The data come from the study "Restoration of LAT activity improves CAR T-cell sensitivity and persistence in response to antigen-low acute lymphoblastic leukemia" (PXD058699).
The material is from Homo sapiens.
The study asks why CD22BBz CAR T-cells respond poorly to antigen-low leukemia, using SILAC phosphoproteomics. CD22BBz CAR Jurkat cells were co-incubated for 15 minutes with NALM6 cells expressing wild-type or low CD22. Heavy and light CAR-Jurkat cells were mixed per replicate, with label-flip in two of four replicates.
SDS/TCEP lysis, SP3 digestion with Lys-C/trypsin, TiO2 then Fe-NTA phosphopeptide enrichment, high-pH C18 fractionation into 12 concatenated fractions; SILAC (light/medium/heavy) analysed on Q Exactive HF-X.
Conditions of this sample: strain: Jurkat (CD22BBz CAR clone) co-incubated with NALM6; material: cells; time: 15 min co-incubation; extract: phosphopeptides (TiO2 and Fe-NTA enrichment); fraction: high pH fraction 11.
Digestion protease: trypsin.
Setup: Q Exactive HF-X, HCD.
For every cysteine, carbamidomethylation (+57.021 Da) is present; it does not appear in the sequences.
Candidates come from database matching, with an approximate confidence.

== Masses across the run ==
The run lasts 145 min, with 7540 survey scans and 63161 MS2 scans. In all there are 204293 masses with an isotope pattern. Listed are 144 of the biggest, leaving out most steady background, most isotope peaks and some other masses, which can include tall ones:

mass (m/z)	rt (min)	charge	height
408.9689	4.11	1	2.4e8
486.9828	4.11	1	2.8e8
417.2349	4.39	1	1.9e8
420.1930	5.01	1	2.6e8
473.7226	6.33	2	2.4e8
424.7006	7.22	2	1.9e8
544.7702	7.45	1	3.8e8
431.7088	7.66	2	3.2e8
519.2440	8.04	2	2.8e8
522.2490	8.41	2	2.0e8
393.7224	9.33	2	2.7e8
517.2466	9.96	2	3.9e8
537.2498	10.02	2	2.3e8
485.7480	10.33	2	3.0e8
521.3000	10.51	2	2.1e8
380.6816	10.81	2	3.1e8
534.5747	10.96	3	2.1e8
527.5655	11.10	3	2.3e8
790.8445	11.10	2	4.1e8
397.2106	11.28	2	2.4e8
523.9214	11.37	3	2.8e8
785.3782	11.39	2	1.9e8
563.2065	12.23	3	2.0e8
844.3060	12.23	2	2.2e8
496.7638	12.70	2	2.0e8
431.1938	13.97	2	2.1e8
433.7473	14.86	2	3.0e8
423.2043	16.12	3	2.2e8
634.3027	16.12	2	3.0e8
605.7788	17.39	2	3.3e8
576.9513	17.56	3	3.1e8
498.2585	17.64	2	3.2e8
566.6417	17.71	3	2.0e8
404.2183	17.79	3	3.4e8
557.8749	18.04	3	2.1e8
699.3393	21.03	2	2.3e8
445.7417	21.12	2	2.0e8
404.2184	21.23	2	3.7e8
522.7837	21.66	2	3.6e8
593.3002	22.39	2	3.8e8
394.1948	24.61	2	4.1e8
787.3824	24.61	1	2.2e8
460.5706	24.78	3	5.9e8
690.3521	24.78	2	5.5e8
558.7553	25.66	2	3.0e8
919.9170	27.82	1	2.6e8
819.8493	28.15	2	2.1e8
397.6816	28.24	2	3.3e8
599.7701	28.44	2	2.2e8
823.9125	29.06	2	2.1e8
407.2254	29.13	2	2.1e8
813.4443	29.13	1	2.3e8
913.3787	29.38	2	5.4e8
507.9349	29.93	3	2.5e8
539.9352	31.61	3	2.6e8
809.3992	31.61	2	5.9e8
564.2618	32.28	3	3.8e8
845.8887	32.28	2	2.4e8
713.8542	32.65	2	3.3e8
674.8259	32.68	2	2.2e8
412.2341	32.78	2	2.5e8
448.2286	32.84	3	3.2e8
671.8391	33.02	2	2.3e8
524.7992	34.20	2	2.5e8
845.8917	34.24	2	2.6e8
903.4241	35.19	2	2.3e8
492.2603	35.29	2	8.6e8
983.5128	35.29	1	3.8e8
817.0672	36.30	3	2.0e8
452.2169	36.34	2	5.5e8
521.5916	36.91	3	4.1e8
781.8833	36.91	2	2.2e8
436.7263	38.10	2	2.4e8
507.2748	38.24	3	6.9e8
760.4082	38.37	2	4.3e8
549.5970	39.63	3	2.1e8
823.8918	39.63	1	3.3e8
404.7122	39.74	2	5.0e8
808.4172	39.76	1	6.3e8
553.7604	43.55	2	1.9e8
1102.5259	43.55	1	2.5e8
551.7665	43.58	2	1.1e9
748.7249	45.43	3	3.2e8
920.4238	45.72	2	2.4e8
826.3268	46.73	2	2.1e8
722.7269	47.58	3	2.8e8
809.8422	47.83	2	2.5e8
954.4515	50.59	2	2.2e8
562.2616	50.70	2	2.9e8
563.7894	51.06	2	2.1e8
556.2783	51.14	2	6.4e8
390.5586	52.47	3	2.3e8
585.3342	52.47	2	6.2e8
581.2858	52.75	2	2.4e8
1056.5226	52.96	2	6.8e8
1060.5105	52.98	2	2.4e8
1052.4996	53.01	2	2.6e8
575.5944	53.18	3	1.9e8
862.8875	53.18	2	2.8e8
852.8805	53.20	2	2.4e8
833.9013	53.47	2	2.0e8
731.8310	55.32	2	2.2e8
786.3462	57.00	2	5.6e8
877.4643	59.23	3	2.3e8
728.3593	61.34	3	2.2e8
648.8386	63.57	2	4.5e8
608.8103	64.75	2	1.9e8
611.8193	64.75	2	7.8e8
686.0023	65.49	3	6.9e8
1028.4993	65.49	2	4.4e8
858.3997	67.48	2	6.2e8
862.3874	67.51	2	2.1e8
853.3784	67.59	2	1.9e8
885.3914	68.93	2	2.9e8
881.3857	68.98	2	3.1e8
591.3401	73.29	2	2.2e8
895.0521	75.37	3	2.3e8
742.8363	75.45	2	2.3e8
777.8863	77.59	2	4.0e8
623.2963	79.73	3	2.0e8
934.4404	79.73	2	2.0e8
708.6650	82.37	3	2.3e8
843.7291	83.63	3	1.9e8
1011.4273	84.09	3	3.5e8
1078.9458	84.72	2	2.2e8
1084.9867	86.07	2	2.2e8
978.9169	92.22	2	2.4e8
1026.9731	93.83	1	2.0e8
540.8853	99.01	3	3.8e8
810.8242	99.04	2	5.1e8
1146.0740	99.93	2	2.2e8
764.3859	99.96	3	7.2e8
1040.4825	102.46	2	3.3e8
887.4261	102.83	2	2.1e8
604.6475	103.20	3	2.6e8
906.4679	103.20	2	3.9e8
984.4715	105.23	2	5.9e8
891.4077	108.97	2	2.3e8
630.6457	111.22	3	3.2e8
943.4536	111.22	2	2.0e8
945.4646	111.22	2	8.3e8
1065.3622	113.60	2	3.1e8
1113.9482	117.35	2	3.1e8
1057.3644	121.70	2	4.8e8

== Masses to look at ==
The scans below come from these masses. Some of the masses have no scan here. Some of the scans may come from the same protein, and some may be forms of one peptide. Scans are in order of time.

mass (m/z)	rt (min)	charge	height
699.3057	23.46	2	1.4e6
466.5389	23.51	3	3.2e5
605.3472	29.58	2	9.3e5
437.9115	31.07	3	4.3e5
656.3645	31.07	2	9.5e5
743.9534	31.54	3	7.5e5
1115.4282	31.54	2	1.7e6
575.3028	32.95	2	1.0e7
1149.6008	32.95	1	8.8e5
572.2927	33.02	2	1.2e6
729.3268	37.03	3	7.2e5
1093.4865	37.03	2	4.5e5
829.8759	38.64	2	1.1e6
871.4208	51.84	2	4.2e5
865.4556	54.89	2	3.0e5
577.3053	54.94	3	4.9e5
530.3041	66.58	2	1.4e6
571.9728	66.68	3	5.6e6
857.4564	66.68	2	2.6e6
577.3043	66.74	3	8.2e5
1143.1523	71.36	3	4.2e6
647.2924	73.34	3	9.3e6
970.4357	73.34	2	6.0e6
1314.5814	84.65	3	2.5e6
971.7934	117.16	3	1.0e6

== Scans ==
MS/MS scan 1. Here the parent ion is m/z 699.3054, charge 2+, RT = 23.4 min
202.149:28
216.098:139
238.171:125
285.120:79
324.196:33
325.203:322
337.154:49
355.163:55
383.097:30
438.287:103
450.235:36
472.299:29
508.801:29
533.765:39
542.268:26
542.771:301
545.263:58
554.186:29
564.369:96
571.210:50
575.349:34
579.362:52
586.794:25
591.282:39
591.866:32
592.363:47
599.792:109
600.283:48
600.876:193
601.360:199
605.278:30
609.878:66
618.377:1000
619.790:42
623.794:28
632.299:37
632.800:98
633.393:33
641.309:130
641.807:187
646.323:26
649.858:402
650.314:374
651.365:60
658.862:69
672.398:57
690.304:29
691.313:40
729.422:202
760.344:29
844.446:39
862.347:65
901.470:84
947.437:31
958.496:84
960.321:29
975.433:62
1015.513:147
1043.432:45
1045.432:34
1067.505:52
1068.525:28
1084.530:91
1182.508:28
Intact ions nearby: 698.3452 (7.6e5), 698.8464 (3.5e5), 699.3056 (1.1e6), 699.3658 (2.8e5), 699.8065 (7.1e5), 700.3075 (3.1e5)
Match: TNS[Phospho]GGGDGPHISSK[Label:2H(4)] (almost certain)
From: RNA-binding protein 33 (RBM33, Q96EV2)
Fragment ions: 216.098: b2, 238.171: y2, 285.120: b3-H3PO4, 325.203: y3, 383.097: b3, 438.287: y4, 542.771: y12-H3PO4²⁺, 571.210: b7-H3PO4, 575.349: y5, 599.792: y13-H3PO4²⁺, 650.314: parent-H3PO4²⁺, 672.398: y6, 690.304: parent-H2O²⁺, 729.422: y7, 844.446: y8, 862.347: b10-H3PO4, 901.470: y9, 958.496: y10, 960.321: b10, 975.433: b11-H3PO4, 1015.513: y11, 1084.530: y12-H3PO4, 1182.508: y12

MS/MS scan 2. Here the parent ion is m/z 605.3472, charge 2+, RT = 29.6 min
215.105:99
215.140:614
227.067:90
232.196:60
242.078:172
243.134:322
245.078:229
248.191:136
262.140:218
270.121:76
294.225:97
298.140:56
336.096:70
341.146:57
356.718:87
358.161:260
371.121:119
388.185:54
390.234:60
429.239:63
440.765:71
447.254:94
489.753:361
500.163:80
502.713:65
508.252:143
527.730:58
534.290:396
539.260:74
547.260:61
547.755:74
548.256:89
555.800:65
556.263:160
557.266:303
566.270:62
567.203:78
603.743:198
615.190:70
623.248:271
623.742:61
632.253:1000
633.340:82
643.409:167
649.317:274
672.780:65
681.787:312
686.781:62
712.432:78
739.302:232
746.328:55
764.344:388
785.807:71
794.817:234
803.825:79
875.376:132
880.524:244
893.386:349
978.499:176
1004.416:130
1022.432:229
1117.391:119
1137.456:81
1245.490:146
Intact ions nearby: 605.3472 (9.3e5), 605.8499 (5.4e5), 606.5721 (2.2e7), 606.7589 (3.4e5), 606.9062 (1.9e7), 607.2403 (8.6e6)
Match: VK[Label:2H(4)]PAS[Phospho]PVAQPK[Label:2H(4)] (more likely than not)
From: RNA-binding protein 33 (RBM33, Q96EV2), if the peptide is right
Fragment ions: 232.196: b2, 248.191: y2, 356.718: y7-H3PO4²⁺, 440.765: y9-H3PO4²⁺, 489.753: y9²⁺, 643.409: y6, 712.432: y7-H3PO4, 880.524: y9-H3PO4, 978.499: y9

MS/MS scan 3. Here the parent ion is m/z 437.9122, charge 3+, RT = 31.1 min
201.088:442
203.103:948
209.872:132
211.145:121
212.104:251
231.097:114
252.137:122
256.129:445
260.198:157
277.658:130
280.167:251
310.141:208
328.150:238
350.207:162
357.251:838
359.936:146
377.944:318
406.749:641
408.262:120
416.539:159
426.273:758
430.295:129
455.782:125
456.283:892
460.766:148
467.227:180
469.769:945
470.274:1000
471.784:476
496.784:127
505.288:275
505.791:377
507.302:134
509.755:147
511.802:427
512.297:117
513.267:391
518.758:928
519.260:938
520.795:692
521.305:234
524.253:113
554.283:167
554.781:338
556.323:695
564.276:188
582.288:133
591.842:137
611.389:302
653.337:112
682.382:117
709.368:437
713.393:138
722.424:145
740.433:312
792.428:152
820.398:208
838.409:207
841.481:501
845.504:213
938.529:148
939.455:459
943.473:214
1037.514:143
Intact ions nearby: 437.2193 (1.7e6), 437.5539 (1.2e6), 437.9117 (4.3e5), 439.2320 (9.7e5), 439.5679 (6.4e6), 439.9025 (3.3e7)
Match: EAAEVLQNNR[Label:13C(6)]R[Label:13C(6)] (almost certain)
From: NEDD8-conjugating enzyme Ubc12 (UBE2M, P61081)
Fragment ions: 201.088: b2, 350.207: y5²⁺, 406.749: y6²⁺, 456.283: y7²⁺, 511.802: y8-H2O²⁺, 556.323: y9²⁺, 591.842: y10²⁺, 682.382: y5-NH3

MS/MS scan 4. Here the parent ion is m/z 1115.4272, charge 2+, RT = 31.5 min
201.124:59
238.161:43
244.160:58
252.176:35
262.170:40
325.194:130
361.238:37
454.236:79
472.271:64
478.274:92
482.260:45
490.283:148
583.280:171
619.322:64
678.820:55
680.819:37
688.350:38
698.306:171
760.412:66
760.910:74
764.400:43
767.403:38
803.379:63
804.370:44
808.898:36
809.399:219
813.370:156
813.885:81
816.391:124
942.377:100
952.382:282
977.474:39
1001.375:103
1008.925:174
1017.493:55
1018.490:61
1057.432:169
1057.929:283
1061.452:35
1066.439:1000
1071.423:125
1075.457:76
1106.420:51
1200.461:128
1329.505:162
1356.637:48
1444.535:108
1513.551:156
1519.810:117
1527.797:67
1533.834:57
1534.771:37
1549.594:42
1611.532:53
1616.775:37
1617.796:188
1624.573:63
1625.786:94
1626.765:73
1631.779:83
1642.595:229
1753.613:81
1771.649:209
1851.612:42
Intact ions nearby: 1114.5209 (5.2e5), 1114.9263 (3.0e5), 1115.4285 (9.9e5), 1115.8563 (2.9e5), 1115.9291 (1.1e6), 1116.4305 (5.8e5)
Match: DIK[Label:2H(4)]EES[Phospho]DEEEEDDEESGR[Label:13C(6)] (almost certain)
From: RNA-binding protein 33 (RBM33, Q96EV2)
Fragment ions: 201.124: a2, 238.161: y2, 244.160: int. K[Label:2H(4)]E-H2O, 262.170: int. K[Label:2H(4)]E, 325.194: y3, 361.238: b3, 454.236: y4, 472.271: b4-H2O, 490.283: b4, 583.280: y5, 619.322: b5, 688.350: b6-H3PO4, 698.306: y6, 803.379: b7-H3PO4, 942.377: y8, 952.382: y16-H3PO4²⁺, 1001.375: y16²⁺, 1008.925: y17-H3PO4²⁺, 1061.452: b9-H3PO4, 1066.439: parent-H3PO4²⁺, 1071.423: y9, 1106.420: parent-H2O²⁺, 1200.461: y10, 1329.505: y11, 1444.535: y12, 1513.551: y13-H3PO4, 1549.594: b13-H3PO4, 1611.532: y13, 1642.595: y14-H3PO4, 1771.649: y15-H3PO4, 1851.612: y15-H2O

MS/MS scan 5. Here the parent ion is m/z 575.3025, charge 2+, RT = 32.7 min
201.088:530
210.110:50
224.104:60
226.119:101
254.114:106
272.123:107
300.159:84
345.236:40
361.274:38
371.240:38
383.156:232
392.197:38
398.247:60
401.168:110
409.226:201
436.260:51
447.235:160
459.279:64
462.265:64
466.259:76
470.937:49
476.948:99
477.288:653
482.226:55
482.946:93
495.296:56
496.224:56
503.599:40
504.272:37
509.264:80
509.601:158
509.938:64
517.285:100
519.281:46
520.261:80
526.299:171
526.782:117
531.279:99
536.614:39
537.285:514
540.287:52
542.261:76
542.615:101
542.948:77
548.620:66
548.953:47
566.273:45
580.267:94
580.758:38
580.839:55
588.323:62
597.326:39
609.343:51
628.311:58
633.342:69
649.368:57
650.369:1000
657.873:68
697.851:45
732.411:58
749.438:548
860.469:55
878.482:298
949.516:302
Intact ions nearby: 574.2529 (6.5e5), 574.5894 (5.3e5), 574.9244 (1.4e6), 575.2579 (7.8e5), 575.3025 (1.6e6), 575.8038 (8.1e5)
Match: EAAEVLQNNR[Label:13C(6)] (almost certain)
From: NEDD8-conjugating enzyme Ubc12 (UBE2M, P61081)
Fragment ions: 201.088: b2, 254.114: b3-H2O, 272.123: b3, 383.156: b4-H2O, 392.197: y3-NH3, 401.168: b4, 409.226: y3, 466.259: y8-H2O²⁺, 482.226: b5-H2O, 520.261: y4-NH3, 537.285: y4, 633.342: y5-NH3, 650.369: y5, 732.411: y6-NH3, 749.438: y6, 860.469: y7-H2O, 878.482: y7, 949.516: y8

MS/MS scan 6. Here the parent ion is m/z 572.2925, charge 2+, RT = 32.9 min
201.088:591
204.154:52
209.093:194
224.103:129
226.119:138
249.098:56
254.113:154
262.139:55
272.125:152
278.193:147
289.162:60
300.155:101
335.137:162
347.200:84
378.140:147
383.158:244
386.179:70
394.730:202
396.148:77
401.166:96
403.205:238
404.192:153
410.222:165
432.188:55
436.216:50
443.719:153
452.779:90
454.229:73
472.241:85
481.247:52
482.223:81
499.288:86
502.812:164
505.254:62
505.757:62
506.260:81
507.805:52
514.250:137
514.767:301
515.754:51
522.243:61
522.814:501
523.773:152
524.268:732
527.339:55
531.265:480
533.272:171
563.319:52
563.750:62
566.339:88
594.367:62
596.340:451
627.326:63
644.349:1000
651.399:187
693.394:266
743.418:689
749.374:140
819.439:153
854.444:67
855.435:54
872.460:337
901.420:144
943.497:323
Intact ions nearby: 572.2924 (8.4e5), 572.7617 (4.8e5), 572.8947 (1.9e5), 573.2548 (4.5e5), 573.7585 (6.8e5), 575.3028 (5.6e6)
Compared with scan 5, the neutral mass is about 6.02 Da lighter. The peaks in common include scan 5's b2, b3 and b4. Moved by the same mass: that scan's y3 to 403.205, y4 to 531.265, y5 to 644.349, y6 to 743.418, y7 to 872.460.
Match: EAAEVLQNNR (almost certain)
From: NEDD8-conjugating enzyme Ubc12 (UBE2M, P61081)
Fragment ions: 201.088: b2, 254.113: b3-H2O, 272.125: b3, 289.162: y2, 300.155: int. AEV, 383.158: b4-H2O, 386.179: y3-NH3, 401.166: b4, 403.205: y3, 482.223: b5-H2O, 531.265: y4, 627.326: y5-NH3, 644.349: y5, 743.418: y6, 854.444: y7-H2O, 872.460: y7, 943.497: y8

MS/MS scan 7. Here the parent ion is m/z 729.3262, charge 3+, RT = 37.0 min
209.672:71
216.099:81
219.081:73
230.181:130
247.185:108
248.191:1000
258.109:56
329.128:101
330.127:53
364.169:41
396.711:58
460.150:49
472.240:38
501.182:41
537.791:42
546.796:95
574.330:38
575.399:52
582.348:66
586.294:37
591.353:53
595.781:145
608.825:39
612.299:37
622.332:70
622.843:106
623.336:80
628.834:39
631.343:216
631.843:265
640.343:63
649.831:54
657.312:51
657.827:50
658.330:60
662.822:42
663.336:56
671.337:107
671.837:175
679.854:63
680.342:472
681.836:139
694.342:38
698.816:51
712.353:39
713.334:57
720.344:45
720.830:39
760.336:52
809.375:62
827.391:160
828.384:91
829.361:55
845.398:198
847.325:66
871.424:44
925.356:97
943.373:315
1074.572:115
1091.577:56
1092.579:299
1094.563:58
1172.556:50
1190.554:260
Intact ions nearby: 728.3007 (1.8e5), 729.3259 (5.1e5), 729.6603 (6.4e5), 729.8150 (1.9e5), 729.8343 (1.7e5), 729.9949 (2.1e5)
Match: MSQCTSSTIPSSS[Phospho]QEK[Label:2H(4)]DPK[Label:2H(4)] (less likely); alternatively MSQCTSSTIPSS[Phospho]SQEK[Label:2H(4)]DPK[Label:2H(4)] (less likely); alternatively MSQCTSSTIPS[Phospho]SSQEK[Label:2H(4)]DPK[Label:2H(4)] (less likely)
Localization is not certain.
From: Nuclear receptor coactivator 3 (NCOA3, Q9Y6Q9), if the peptide is right
Fragment ions for the first candidate: 219.081: b2, 230.181: y2-H2O, 248.191: y2, 329.128: b3-H2O, 546.796: y10-H3PO4²⁺, 595.781: y10²⁺, 694.342: y12-NH3²⁺, 871.424: y16-H3PO4²⁺, 1092.579: y10-H3PO4, 1172.556: y10-H2O, 1190.554: y10

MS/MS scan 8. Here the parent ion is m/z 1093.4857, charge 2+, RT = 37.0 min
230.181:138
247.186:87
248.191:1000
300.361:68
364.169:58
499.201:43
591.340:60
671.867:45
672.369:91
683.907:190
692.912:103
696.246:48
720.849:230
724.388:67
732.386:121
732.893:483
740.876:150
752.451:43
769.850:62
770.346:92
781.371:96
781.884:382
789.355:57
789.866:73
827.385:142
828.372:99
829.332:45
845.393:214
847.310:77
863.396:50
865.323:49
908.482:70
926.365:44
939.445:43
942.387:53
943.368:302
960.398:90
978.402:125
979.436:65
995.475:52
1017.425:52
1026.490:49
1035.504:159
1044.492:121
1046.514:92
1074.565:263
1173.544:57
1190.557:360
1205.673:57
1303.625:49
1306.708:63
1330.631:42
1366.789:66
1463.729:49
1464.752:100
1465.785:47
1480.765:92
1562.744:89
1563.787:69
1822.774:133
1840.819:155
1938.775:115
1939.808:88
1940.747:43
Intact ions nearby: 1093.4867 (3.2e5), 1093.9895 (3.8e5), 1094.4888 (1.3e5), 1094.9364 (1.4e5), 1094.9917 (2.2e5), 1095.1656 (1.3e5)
Match: MSQCTSSTIPSSS[Phospho]QEK[Label:2H(4)]DPK[Label:2H(4)] (about even); alternatively MSQCTSSTIPSS[Phospho]SQEK[Label:2H(4)]DPK[Label:2H(4)] (less likely); alternatively MSQCTSSTIPS[Phospho]SSQEK[Label:2H(4)]DPK[Label:2H(4)] (less likely)
Localization is not certain.
From: Nuclear receptor coactivator 3 (NCOA3, Q9Y6Q9)
Fragment ions for the first candidate: 230.181: y2-H2O, 248.191: y2, 740.876: y14-H3PO4²⁺, 752.451: y6, 781.371: y14-NH3²⁺, 789.866: y14²⁺, 863.396: b16-H3PO4²⁺, 865.323: b8-H2O, 908.482: y8-H3PO4, 978.402: b9-H2O, 1044.492: parent-H3PO4²⁺, 1173.544: y10-NH3, 1190.557: y10, 1205.673: y11-H3PO4, 1303.625: y11, 1306.708: y12-H3PO4, 1480.765: y14-H3PO4, 1822.774: y16-NH3, 1840.819: b17-H3PO4, 1938.775: b17

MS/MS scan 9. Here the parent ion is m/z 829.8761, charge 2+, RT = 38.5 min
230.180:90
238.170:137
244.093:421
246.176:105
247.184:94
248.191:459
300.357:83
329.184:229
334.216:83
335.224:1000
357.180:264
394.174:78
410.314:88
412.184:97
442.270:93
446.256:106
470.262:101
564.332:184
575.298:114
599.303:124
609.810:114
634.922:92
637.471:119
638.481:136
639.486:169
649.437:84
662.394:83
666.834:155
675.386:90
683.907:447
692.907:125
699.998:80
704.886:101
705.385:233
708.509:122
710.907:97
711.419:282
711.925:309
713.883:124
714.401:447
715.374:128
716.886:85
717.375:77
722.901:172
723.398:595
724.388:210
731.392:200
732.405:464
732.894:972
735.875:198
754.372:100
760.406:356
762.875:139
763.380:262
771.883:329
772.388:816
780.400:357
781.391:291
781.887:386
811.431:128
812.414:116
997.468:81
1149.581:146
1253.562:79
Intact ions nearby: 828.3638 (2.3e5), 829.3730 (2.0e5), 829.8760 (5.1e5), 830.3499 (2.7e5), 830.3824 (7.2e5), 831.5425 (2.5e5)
Match: LDNS[Phospho]PNM[Oxidation]NITQPSK[Label:2H(4)] (highly likely)
From: Nuclear receptor coactivator 3 (NCOA3, Q9Y6Q9)
Fragment ions: 238.170: y2, 335.224: y3, 412.184: b4-H3PO4, 446.256: y4-NH3, 564.332: y5, 575.298: y10²⁺, 609.810: y11-H3PO4²⁺, 666.834: y12-H3PO4²⁺, 1149.581: y10

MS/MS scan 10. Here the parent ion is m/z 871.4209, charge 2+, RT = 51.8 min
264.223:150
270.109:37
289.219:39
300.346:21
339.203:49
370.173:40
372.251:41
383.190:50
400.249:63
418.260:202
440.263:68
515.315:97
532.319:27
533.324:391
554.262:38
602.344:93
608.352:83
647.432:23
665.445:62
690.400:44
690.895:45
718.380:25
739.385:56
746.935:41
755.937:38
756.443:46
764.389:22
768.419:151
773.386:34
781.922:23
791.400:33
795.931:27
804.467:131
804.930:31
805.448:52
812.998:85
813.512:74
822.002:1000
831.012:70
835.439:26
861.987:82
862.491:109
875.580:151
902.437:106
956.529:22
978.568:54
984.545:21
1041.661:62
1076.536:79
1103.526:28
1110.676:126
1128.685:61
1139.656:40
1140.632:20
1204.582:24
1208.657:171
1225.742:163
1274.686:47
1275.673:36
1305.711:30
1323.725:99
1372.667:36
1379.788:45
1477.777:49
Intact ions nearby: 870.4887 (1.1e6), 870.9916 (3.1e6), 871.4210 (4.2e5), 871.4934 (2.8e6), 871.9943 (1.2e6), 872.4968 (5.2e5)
Match: TPGNPATAVSGT[Phospho]PAPPAR (about even); alternatively TPGNPATAVS[Phospho]GTPAPPAR (about even)
Localization is not certain.
From: Y-box-binding protein 2 (YBX2, Q9Y2T7)
Fragment ions for the first candidate: 370.173: b4, 440.263: y4, 608.352: y6, 791.400: b9-H2O, 835.439: y9-H3PO4, 1103.526: y11, 1204.582: y12, 1274.686: y14-H3PO4, 1372.667: y14

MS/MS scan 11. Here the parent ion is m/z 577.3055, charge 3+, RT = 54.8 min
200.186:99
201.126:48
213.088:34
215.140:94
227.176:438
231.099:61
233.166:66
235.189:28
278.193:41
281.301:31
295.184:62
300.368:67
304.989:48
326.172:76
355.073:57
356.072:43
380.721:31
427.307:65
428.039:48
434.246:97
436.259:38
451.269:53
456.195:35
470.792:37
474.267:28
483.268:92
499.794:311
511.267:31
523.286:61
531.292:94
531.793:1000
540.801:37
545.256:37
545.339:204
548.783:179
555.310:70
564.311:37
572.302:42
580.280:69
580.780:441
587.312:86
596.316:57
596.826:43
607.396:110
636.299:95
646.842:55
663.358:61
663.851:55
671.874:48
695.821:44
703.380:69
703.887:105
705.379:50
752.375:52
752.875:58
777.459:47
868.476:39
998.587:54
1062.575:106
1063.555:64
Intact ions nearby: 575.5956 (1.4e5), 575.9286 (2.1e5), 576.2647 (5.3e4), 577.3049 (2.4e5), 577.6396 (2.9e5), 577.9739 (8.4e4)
Match: ILLTEPPM[Oxidation]NPT[Phospho]K[Label:2H(4)]NR[Label:13C(6)] (almost certain)
From: Actin-related protein 2 (ACTR2, P61160)
Fragment ions: 213.088: int. TE-H2O, 215.140: int. LT, 227.176: b2, 231.099: int. TE, 295.184: y2, 427.307: y3, 456.195: int. PPM[Oxidation]N, 483.268: y8-H3PO4²⁺, 531.793: y9-H3PO4²⁺, 548.783: y9-CH4SO²⁺, 580.780: y9²⁺, 596.316: y10-H3PO4²⁺, 607.396: y5-H3PO4, 636.299: y10-H2O²⁺, 646.842: y11-H3PO4²⁺, 695.821: y11²⁺, 703.380: y12-H3PO4²⁺, 703.887: y12-H3PO4²⁺ isotope, 705.379: y5, 752.375: y12²⁺, 752.875: y12²⁺ isotope, 868.476: y7-H3PO4, 1062.575: y9-H3PO4

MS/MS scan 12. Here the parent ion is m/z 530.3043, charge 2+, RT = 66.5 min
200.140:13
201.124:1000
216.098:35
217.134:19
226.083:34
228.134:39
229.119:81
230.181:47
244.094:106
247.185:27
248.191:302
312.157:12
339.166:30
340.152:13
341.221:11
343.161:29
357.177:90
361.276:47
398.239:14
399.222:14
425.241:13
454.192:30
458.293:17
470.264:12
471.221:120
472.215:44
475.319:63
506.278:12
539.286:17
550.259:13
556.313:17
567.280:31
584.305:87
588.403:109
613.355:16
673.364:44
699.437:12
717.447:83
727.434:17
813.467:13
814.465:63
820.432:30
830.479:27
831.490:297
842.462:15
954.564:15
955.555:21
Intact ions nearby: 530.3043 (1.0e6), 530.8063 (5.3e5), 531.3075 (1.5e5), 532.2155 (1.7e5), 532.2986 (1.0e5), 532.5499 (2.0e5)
Match: DINELNLPK[Label:2H(4)] (almost certain)
From: NEDD8-conjugating enzyme Ubc12 (UBE2M, P61081)
Fragment ions: 200.140: int. IN-CO, 201.124: a2, 216.098: int. NE-CO, 226.083: int. NE-H2O, 228.134: int. IN, 229.119: b2, 230.181: y2-H2O, 244.094: int. NE, 248.191: y2, 339.166: int. INE-H2O, 341.221: int. LNL, 343.161: b3, 357.177: int. INE, 361.276: y3, 454.192: b4-H2O, 458.293: y4-NH3, 470.264: int. INEL, 471.221: int. NELN, 475.319: y4, 567.280: b5-H2O, 588.403: y5, 699.437: y6-H2O, 717.447: y6, 814.465: y7-NH3, 831.490: y7

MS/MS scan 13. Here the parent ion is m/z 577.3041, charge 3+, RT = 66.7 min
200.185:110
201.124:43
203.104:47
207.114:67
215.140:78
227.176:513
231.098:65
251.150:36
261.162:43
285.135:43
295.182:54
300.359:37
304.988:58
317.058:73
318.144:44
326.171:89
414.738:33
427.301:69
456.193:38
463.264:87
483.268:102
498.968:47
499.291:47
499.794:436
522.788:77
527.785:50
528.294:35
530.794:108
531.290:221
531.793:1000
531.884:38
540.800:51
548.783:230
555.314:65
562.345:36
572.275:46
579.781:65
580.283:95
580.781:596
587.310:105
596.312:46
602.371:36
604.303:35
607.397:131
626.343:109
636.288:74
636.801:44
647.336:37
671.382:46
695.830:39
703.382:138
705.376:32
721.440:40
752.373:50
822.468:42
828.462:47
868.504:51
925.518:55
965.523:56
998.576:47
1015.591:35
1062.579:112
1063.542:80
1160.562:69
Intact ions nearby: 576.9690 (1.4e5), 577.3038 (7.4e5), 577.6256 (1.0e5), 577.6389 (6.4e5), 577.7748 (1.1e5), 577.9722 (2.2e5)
Same precursor as scan 11, but 12 min later. Recurring here: that scan's b2, y2, y3, y5, y9²⁺, y11²⁺ and y12²⁺.
Match: ILLTEPPM[Oxidation]NPT[Phospho]K[Label:2H(4)]NR[Label:13C(6)] (almost certain)
From: Actin-related protein 2 (ACTR2, P61160)
Fragment ions: 203.104: int. TE-CO, 215.140: int. LT, 227.176: b2, 231.098: int. TE, 295.182: y2, 427.301: y3, 456.193: int. PPM[Oxidation]N, 483.268: y8-H3PO4²⁺, 531.793: y9-H3PO4²⁺, 548.783: y9-CH4SO²⁺, 572.275: y9-NH3²⁺, 580.781: y9²⁺, 596.312: y10-H3PO4²⁺, 607.397: y5-H3PO4, 636.288: y10-H2O²⁺, 695.830: y11²⁺, 703.382: y12-H3PO4²⁺, 705.376: y5, 721.440: y6-H3PO4, 752.373: y12²⁺, 965.523: y8-H3PO4, 1062.579: y9-H3PO4, 1160.562: y9

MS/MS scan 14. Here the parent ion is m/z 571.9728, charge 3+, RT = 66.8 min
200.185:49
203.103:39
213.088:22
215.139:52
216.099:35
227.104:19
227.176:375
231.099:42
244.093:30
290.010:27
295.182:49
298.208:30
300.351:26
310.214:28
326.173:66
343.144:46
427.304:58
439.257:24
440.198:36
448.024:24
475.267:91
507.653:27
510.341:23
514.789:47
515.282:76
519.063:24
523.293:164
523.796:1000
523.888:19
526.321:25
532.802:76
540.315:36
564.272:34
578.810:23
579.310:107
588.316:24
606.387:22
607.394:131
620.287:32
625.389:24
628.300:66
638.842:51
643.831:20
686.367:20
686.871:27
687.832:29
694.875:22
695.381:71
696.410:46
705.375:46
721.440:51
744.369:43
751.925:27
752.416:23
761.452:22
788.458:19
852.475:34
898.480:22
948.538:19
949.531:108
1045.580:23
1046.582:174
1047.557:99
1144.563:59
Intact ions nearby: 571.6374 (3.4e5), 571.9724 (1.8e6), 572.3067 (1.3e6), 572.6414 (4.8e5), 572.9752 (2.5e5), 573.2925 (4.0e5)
Compared with scan 13, the neutral mass is about 15.99 Da lighter. Shared peaks include that scan's b2, y2, y3 and y5. Shifted by that mass, divided by the ion's charge: scan 13's y9 to 1144.563, y11²⁺ to 687.832, y12²⁺ to 744.369.
Match: ILLTEPPMNPT[Phospho]K[Label:2H(4)]NR[Label:13C(6)] (almost certain)
From: Actin-related protein 2 (ACTR2, P61160)
Fragment ions: 203.103: int. TE-CO, 213.088: int. TE-H2O, 215.139: int. LT, 227.104: int. EP, 227.176: b2, 231.099: int. TE, 295.182: y2, 343.144: int. PMN, 427.304: y3, 440.198: int. PPMN, 475.267: y8-H3PO4²⁺, 510.341: y4-H3PO4, 523.796: y9-H3PO4²⁺, 564.272: y9-NH3²⁺, 588.316: y10-H3PO4²⁺, 607.394: y5-H3PO4, 628.300: y10-H2O²⁺, 638.842: y11-H3PO4²⁺, 687.832: y11²⁺, 695.381: y12-H3PO4²⁺, 705.375: y5, 721.440: y6-H3PO4, 744.369: y12²⁺, 751.925: y13-H3PO4²⁺, 852.475: y7-H3PO4, 949.531: y8-H3PO4, 1046.582: y9-H3PO4, 1144.563: y9

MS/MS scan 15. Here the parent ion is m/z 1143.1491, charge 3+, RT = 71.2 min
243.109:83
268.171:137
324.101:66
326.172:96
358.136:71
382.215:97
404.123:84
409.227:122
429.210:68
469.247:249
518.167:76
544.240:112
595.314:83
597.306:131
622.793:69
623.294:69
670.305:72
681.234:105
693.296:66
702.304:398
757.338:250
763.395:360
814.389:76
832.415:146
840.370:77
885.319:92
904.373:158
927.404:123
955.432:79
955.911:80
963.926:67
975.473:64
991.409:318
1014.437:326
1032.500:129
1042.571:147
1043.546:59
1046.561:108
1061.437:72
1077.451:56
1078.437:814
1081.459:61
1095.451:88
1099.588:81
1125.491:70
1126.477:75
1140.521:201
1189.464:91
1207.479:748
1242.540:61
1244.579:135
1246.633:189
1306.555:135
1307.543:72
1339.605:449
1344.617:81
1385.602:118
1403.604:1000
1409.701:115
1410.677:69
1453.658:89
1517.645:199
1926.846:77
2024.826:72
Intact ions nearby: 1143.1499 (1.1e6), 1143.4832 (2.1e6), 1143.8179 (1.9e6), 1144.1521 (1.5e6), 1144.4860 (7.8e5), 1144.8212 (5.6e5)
Match: VSNQDSK[Label:2H(4)]S[Phospho]PLGFYCDQNPVESSM[Oxidation]CQSNSR[Label:13C(6)] (highly likely); alternatively VSNQDS[Phospho]K[Label:2H(4)]SPLGFYCDQNPVESSM[Oxidation]CQSNSR[Label:13C(6)] (less likely)
Localization is not certain.
From: Nuclear receptor coactivator 3 (NCOA3, Q9Y6Q9)
Fragment ions for the first candidate: 243.109: int. NQ, 268.171: y2, 324.101: int. YC, 326.172: int. PVE, 358.136: int. NQD, 382.215: y3, 404.123: int. CDQ, 429.210: b4, 469.247: y4, 518.167: int. CDQN, 544.240: b5, 597.306: y5, 670.305: y12-CH4SO²⁺, 693.296: y12-H2O²⁺, 702.304: y12²⁺, 757.338: y6, 763.395: b7, 832.415: b8-H3PO4, 840.370: y7-CH4SO, 904.373: y7, 927.404: y8-CH4SO, 955.911: b16²⁺, 963.926: b17-H3PO4²⁺, 991.409: y8, 1014.437: y9-CH4SO, 1078.437: y9, 1140.521: b10, 1189.464: y10-H2O, 1207.479: y10, 1246.633: b12-H3PO4, 1306.555: y11, 1339.605: y12-CH4SO, 1344.617: b12, 1385.602: y12-H2O, 1403.604: y12, 1409.701: b13-H3PO4, 1517.645: y13, 1926.846: b17-H3PO4, 2024.826: b17

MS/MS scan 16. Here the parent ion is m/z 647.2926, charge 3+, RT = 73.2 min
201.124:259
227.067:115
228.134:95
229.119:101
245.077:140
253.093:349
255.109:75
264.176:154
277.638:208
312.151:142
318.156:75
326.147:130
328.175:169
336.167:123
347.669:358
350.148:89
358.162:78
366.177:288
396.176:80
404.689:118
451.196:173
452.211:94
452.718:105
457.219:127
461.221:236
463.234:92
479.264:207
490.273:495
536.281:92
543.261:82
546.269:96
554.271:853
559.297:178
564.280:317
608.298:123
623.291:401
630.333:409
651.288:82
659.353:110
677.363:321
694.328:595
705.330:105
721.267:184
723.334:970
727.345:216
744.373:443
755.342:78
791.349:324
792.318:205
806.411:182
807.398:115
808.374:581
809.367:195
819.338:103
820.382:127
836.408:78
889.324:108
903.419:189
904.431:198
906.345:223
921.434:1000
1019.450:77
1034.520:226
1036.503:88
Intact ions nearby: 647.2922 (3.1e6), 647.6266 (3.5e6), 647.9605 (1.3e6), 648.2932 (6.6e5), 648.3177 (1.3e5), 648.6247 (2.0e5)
Match: TPHDILEDINAS[Phospho]PEM[Oxidation]R[Label:13C(6)] (almost certain)
From: Nuclear receptor coactivator 3 (NCOA3, Q9Y6Q9)
Fragment ions: 201.124: int. DI-CO, 227.067: int. ED-H2O, 228.134: int. IN, 229.119: int. DI, 245.077: int. ED, 253.093: int. HD, 264.176: y2-CH4SO, 277.638: y4²⁺, 312.151: y5-H3PO4²⁺, 318.156: b3-H2O, 328.175: y2, 336.167: b3, 347.669: y6-H3PO4²⁺, 350.148: int. PHD, 358.162: int. LED, 366.177: int. HDI, 404.689: y7-H3PO4²⁺, 451.196: b4, 452.211: b8-H2O²⁺, 457.219: y3, 461.221: b8²⁺, 463.234: int. PHDI, 479.264: int. HDIL, 490.273: y4-CH4SO, 536.281: a5, 546.269: b5-H2O, 554.271: y4, 564.280: b5, 623.291: y5-H3PO4, 659.353: b6-H2O, 677.363: b6, 694.328: y6-H3PO4, 721.267: y5, 792.318: y6, 806.411: b7, 808.374: y7-H3PO4, 889.324: y7-NH3, 903.419: b8-H2O, 906.345: y7, 921.434: b8, 1019.450: y8, 1034.520: b9

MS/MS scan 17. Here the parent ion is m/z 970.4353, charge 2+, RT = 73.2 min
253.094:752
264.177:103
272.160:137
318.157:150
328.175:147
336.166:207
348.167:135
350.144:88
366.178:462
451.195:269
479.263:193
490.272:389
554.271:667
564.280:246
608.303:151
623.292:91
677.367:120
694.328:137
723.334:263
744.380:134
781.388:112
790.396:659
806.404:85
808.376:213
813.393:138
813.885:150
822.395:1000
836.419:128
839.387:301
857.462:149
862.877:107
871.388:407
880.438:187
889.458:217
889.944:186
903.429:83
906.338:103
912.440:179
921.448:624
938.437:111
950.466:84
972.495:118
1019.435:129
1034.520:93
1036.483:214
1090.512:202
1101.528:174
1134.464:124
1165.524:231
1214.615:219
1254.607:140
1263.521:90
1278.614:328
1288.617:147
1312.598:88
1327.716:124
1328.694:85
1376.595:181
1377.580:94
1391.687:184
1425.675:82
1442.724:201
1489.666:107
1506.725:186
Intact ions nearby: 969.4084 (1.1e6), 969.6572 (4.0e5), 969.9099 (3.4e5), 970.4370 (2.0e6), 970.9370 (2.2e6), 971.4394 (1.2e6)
Same neutral mass as scan 16, at another charge and at about the same time. Shared peaks include that scan's b6, b7, b8, b9, y2, y4, y7 and y8.
Match: TPHDILEDINAS[Phospho]PEM[Oxidation]R[Label:13C(6)] (almost certain)
From: Nuclear receptor coactivator 3 (NCOA3, Q9Y6Q9)
Fragment ions: 253.094: int. HD, 264.177: y2-CH4SO, 318.157: b3-H2O, 328.175: y2, 336.166: b3, 350.144: int. PHD, 366.178: int. HDI, 451.195: b4, 479.263: int. HDIL, 490.272: y4-CH4SO, 554.271: y4, 564.280: b5, 623.292: y5-H3PO4, 677.367: b6, 694.328: y6-H3PO4, 806.404: b7, 808.376: y7-H3PO4, 822.395: y14-H3PO4²⁺, 839.387: y14-CH4SO²⁺, 862.877: y14-NH3²⁺, 871.388: y14²⁺, 903.429: b8-H2O, 906.338: y7, 921.448: b8, 938.437: parent-CH4SO²⁺, 1019.435: y8, 1034.520: b9, 1036.483: y9-H3PO4, 1134.464: y9, 1165.524: y10-H3PO4, 1263.521: y10, 1278.614: y11-H3PO4, 1288.617: b12-H3PO4, 1312.598: y11-CH4SO, 1376.595: y11, 1391.687: y12-H3PO4, 1425.675: y12-CH4SO, 1489.666: y12, 1506.725: y13-H3PO4

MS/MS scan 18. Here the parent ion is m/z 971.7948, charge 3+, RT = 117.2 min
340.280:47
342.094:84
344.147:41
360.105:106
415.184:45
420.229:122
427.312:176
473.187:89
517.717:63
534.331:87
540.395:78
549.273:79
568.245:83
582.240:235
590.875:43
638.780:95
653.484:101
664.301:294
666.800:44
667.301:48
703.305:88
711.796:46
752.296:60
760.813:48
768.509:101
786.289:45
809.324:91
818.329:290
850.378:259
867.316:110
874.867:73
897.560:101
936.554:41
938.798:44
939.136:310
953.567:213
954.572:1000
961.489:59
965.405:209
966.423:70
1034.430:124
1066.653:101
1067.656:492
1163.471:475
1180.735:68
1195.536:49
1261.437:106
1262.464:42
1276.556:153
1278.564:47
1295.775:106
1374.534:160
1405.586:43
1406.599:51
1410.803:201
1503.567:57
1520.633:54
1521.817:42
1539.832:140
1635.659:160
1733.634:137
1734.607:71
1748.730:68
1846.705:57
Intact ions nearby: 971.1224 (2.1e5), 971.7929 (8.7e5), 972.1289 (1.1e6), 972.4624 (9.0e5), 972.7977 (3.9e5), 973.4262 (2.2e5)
Match: R[Label:13C(6)]AADEDWDS[Phospho]ELEDDLLGEDLLSGK[Label:2H(4)]K[Label:2H(4)] (almost certain)
From: RNA-binding protein 33 (RBM33, Q96EV2)
Fragment ions: 340.280: y3, 342.094: int. DED-H2O, 344.147: int. DDL, 360.105: int. DED, 415.184: int. LGED, 420.229: b4, 427.312: y4, 473.187: int. LEDD, 517.717: b9-H3PO4²⁺, 534.331: y10²⁺, 540.395: y5, 549.273: b5, 582.240: b10-H3PO4²⁺, 590.875: y11²⁺, 638.780: b11-H3PO4²⁺, 653.484: y6, 664.301: b6, 703.305: b12-H3PO4²⁺, 752.296: b12²⁺, 760.813: b13-H3PO4²⁺, 768.509: y7, 818.329: b14-H3PO4²⁺, 850.378: b7, 867.316: b14²⁺, 874.867: b15-H3PO4²⁺, 897.560: y8, 936.554: y9-H2O, 939.136: parent-H3PO4³⁺, 954.572: y9, 965.405: b8, 1034.430: b9-H3PO4, 1067.656: y10, 1163.471: b10-H3PO4, 1180.735: y11, 1261.437: b10, 1276.556: b11-H3PO4, 1278.564: b22-H2O²⁺, 1295.775: y12, 1374.534: b11, 1405.586: b12-H3PO4, 1406.599: b12-H3PO4 isotope, 1410.803: y13, 1503.567: b12, 1520.633: b13-H3PO4, 1521.817: y14-H2O, 1539.832: y14, 1635.659: b14-H3PO4, 1733.634: b14, 1748.730: b15-H3PO4, 1846.705: b15

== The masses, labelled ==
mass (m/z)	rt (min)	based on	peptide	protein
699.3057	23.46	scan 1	TNS[Phospho]GGGDGPHISSK[Label:2H(4)]	RBM33
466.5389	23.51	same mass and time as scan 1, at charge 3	TNS[Phospho]GGGDGPHISSK[Label:2H(4)]	RBM33
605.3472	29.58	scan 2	VK[Label:2H(4)]PAS[Phospho]PVAQPK[Label:2H(4)] (uncertain)	RBM33, if the peptide is right
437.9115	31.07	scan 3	EAAEVLQNNR[Label:13C(6)]R[Label:13C(6)]	UBE2M
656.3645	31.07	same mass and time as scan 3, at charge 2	EAAEVLQNNR[Label:13C(6)]R[Label:13C(6)]	UBE2M
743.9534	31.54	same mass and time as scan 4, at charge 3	DIK[Label:2H(4)]EES[Phospho]DEEEEDDEESGR[Label:13C(6)]	RBM33
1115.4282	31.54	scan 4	DIK[Label:2H(4)]EES[Phospho]DEEEEDDEESGR[Label:13C(6)]	RBM33
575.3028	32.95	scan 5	EAAEVLQNNR[Label:13C(6)]	UBE2M
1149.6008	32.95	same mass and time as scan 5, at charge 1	EAAEVLQNNR[Label:13C(6)]	UBE2M
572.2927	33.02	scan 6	EAAEVLQNNR	UBE2M
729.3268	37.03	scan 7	MSQCTSSTIPSSS[Phospho]QEK[Label:2H(4)]DPK[Label:2H(4)] (only a guess)	NCOA3, if the peptide is right
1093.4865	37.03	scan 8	MSQCTSSTIPSSS[Phospho]QEK[Label:2H(4)]DPK[Label:2H(4)] (site uncertain)	NCOA3
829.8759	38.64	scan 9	LDNS[Phospho]PNM[Oxidation]NITQPSK[Label:2H(4)]	NCOA3
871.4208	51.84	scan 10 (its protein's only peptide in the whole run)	TPGNPATAVSGT[Phospho]PAPPAR (site uncertain)	YBX2 (rests on one peptide)
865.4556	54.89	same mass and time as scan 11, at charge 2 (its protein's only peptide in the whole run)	ILLTEPPM[Oxidation]NPT[Phospho]K[Label:2H(4)]NR[Label:13C(6)]	ACTR2 (rests on one peptide)
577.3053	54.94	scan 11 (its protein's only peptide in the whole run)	ILLTEPPM[Oxidation]NPT[Phospho]K[Label:2H(4)]NR[Label:13C(6)]	ACTR2 (rests on one peptide)
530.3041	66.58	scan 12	DINELNLPK[Label:2H(4)]	UBE2M
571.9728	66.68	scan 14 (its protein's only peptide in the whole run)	ILLTEPPMNPT[Phospho]K[Label:2H(4)]NR[Label:13C(6)]	ACTR2 (rests on one peptide)
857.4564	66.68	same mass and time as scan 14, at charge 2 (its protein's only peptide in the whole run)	ILLTEPPMNPT[Phospho]K[Label:2H(4)]NR[Label:13C(6)]	ACTR2 (rests on one peptide)
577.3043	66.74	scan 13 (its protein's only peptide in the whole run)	ILLTEPPM[Oxidation]NPT[Phospho]K[Label:2H(4)]NR[Label:13C(6)]	ACTR2 (rests on one peptide)
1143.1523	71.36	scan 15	VSNQDSK[Label:2H(4)]S[Phospho]PLGFYCDQNPVESSM[Oxidation]CQSNSR[Label:13C(6)] (site uncertain)	NCOA3
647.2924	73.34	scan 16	TPHDILEDINAS[Phospho]PEM[Oxidation]R[Label:13C(6)]	NCOA3
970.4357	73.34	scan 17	TPHDILEDINAS[Phospho]PEM[Oxidation]R[Label:13C(6)]	NCOA3
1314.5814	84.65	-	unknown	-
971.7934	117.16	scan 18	R[Label:13C(6)]AADEDWDS[Phospho]ELEDDLLGEDLLSGK[Label:2H(4)]K[Label:2H(4)]	RBM33

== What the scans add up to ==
- Scans 1, 4 and 18: 3 peptides of RNA-binding protein 33 (RBM33, Q96EV2). These scans cover residues 33-57, 200-217 and 971-984 of its 1170 residues. Scan 2 may belong here too.
- Scans 3, 5, 6 and 12: 3 peptides of NEDD8-conjugating enzyme Ubc12 (UBE2M, P61081). These scans cover residues 37-45 and 148-158 of its 183 residues.
- Scans 8, 9, 15, 16 and 17: 4 peptides of Nuclear receptor coactivator 3 (NCOA3, Q9Y6Q9). These scans cover residues 203-218, 548-590 and 766-784 of its 1424 residues. Scan 7 may belong here too.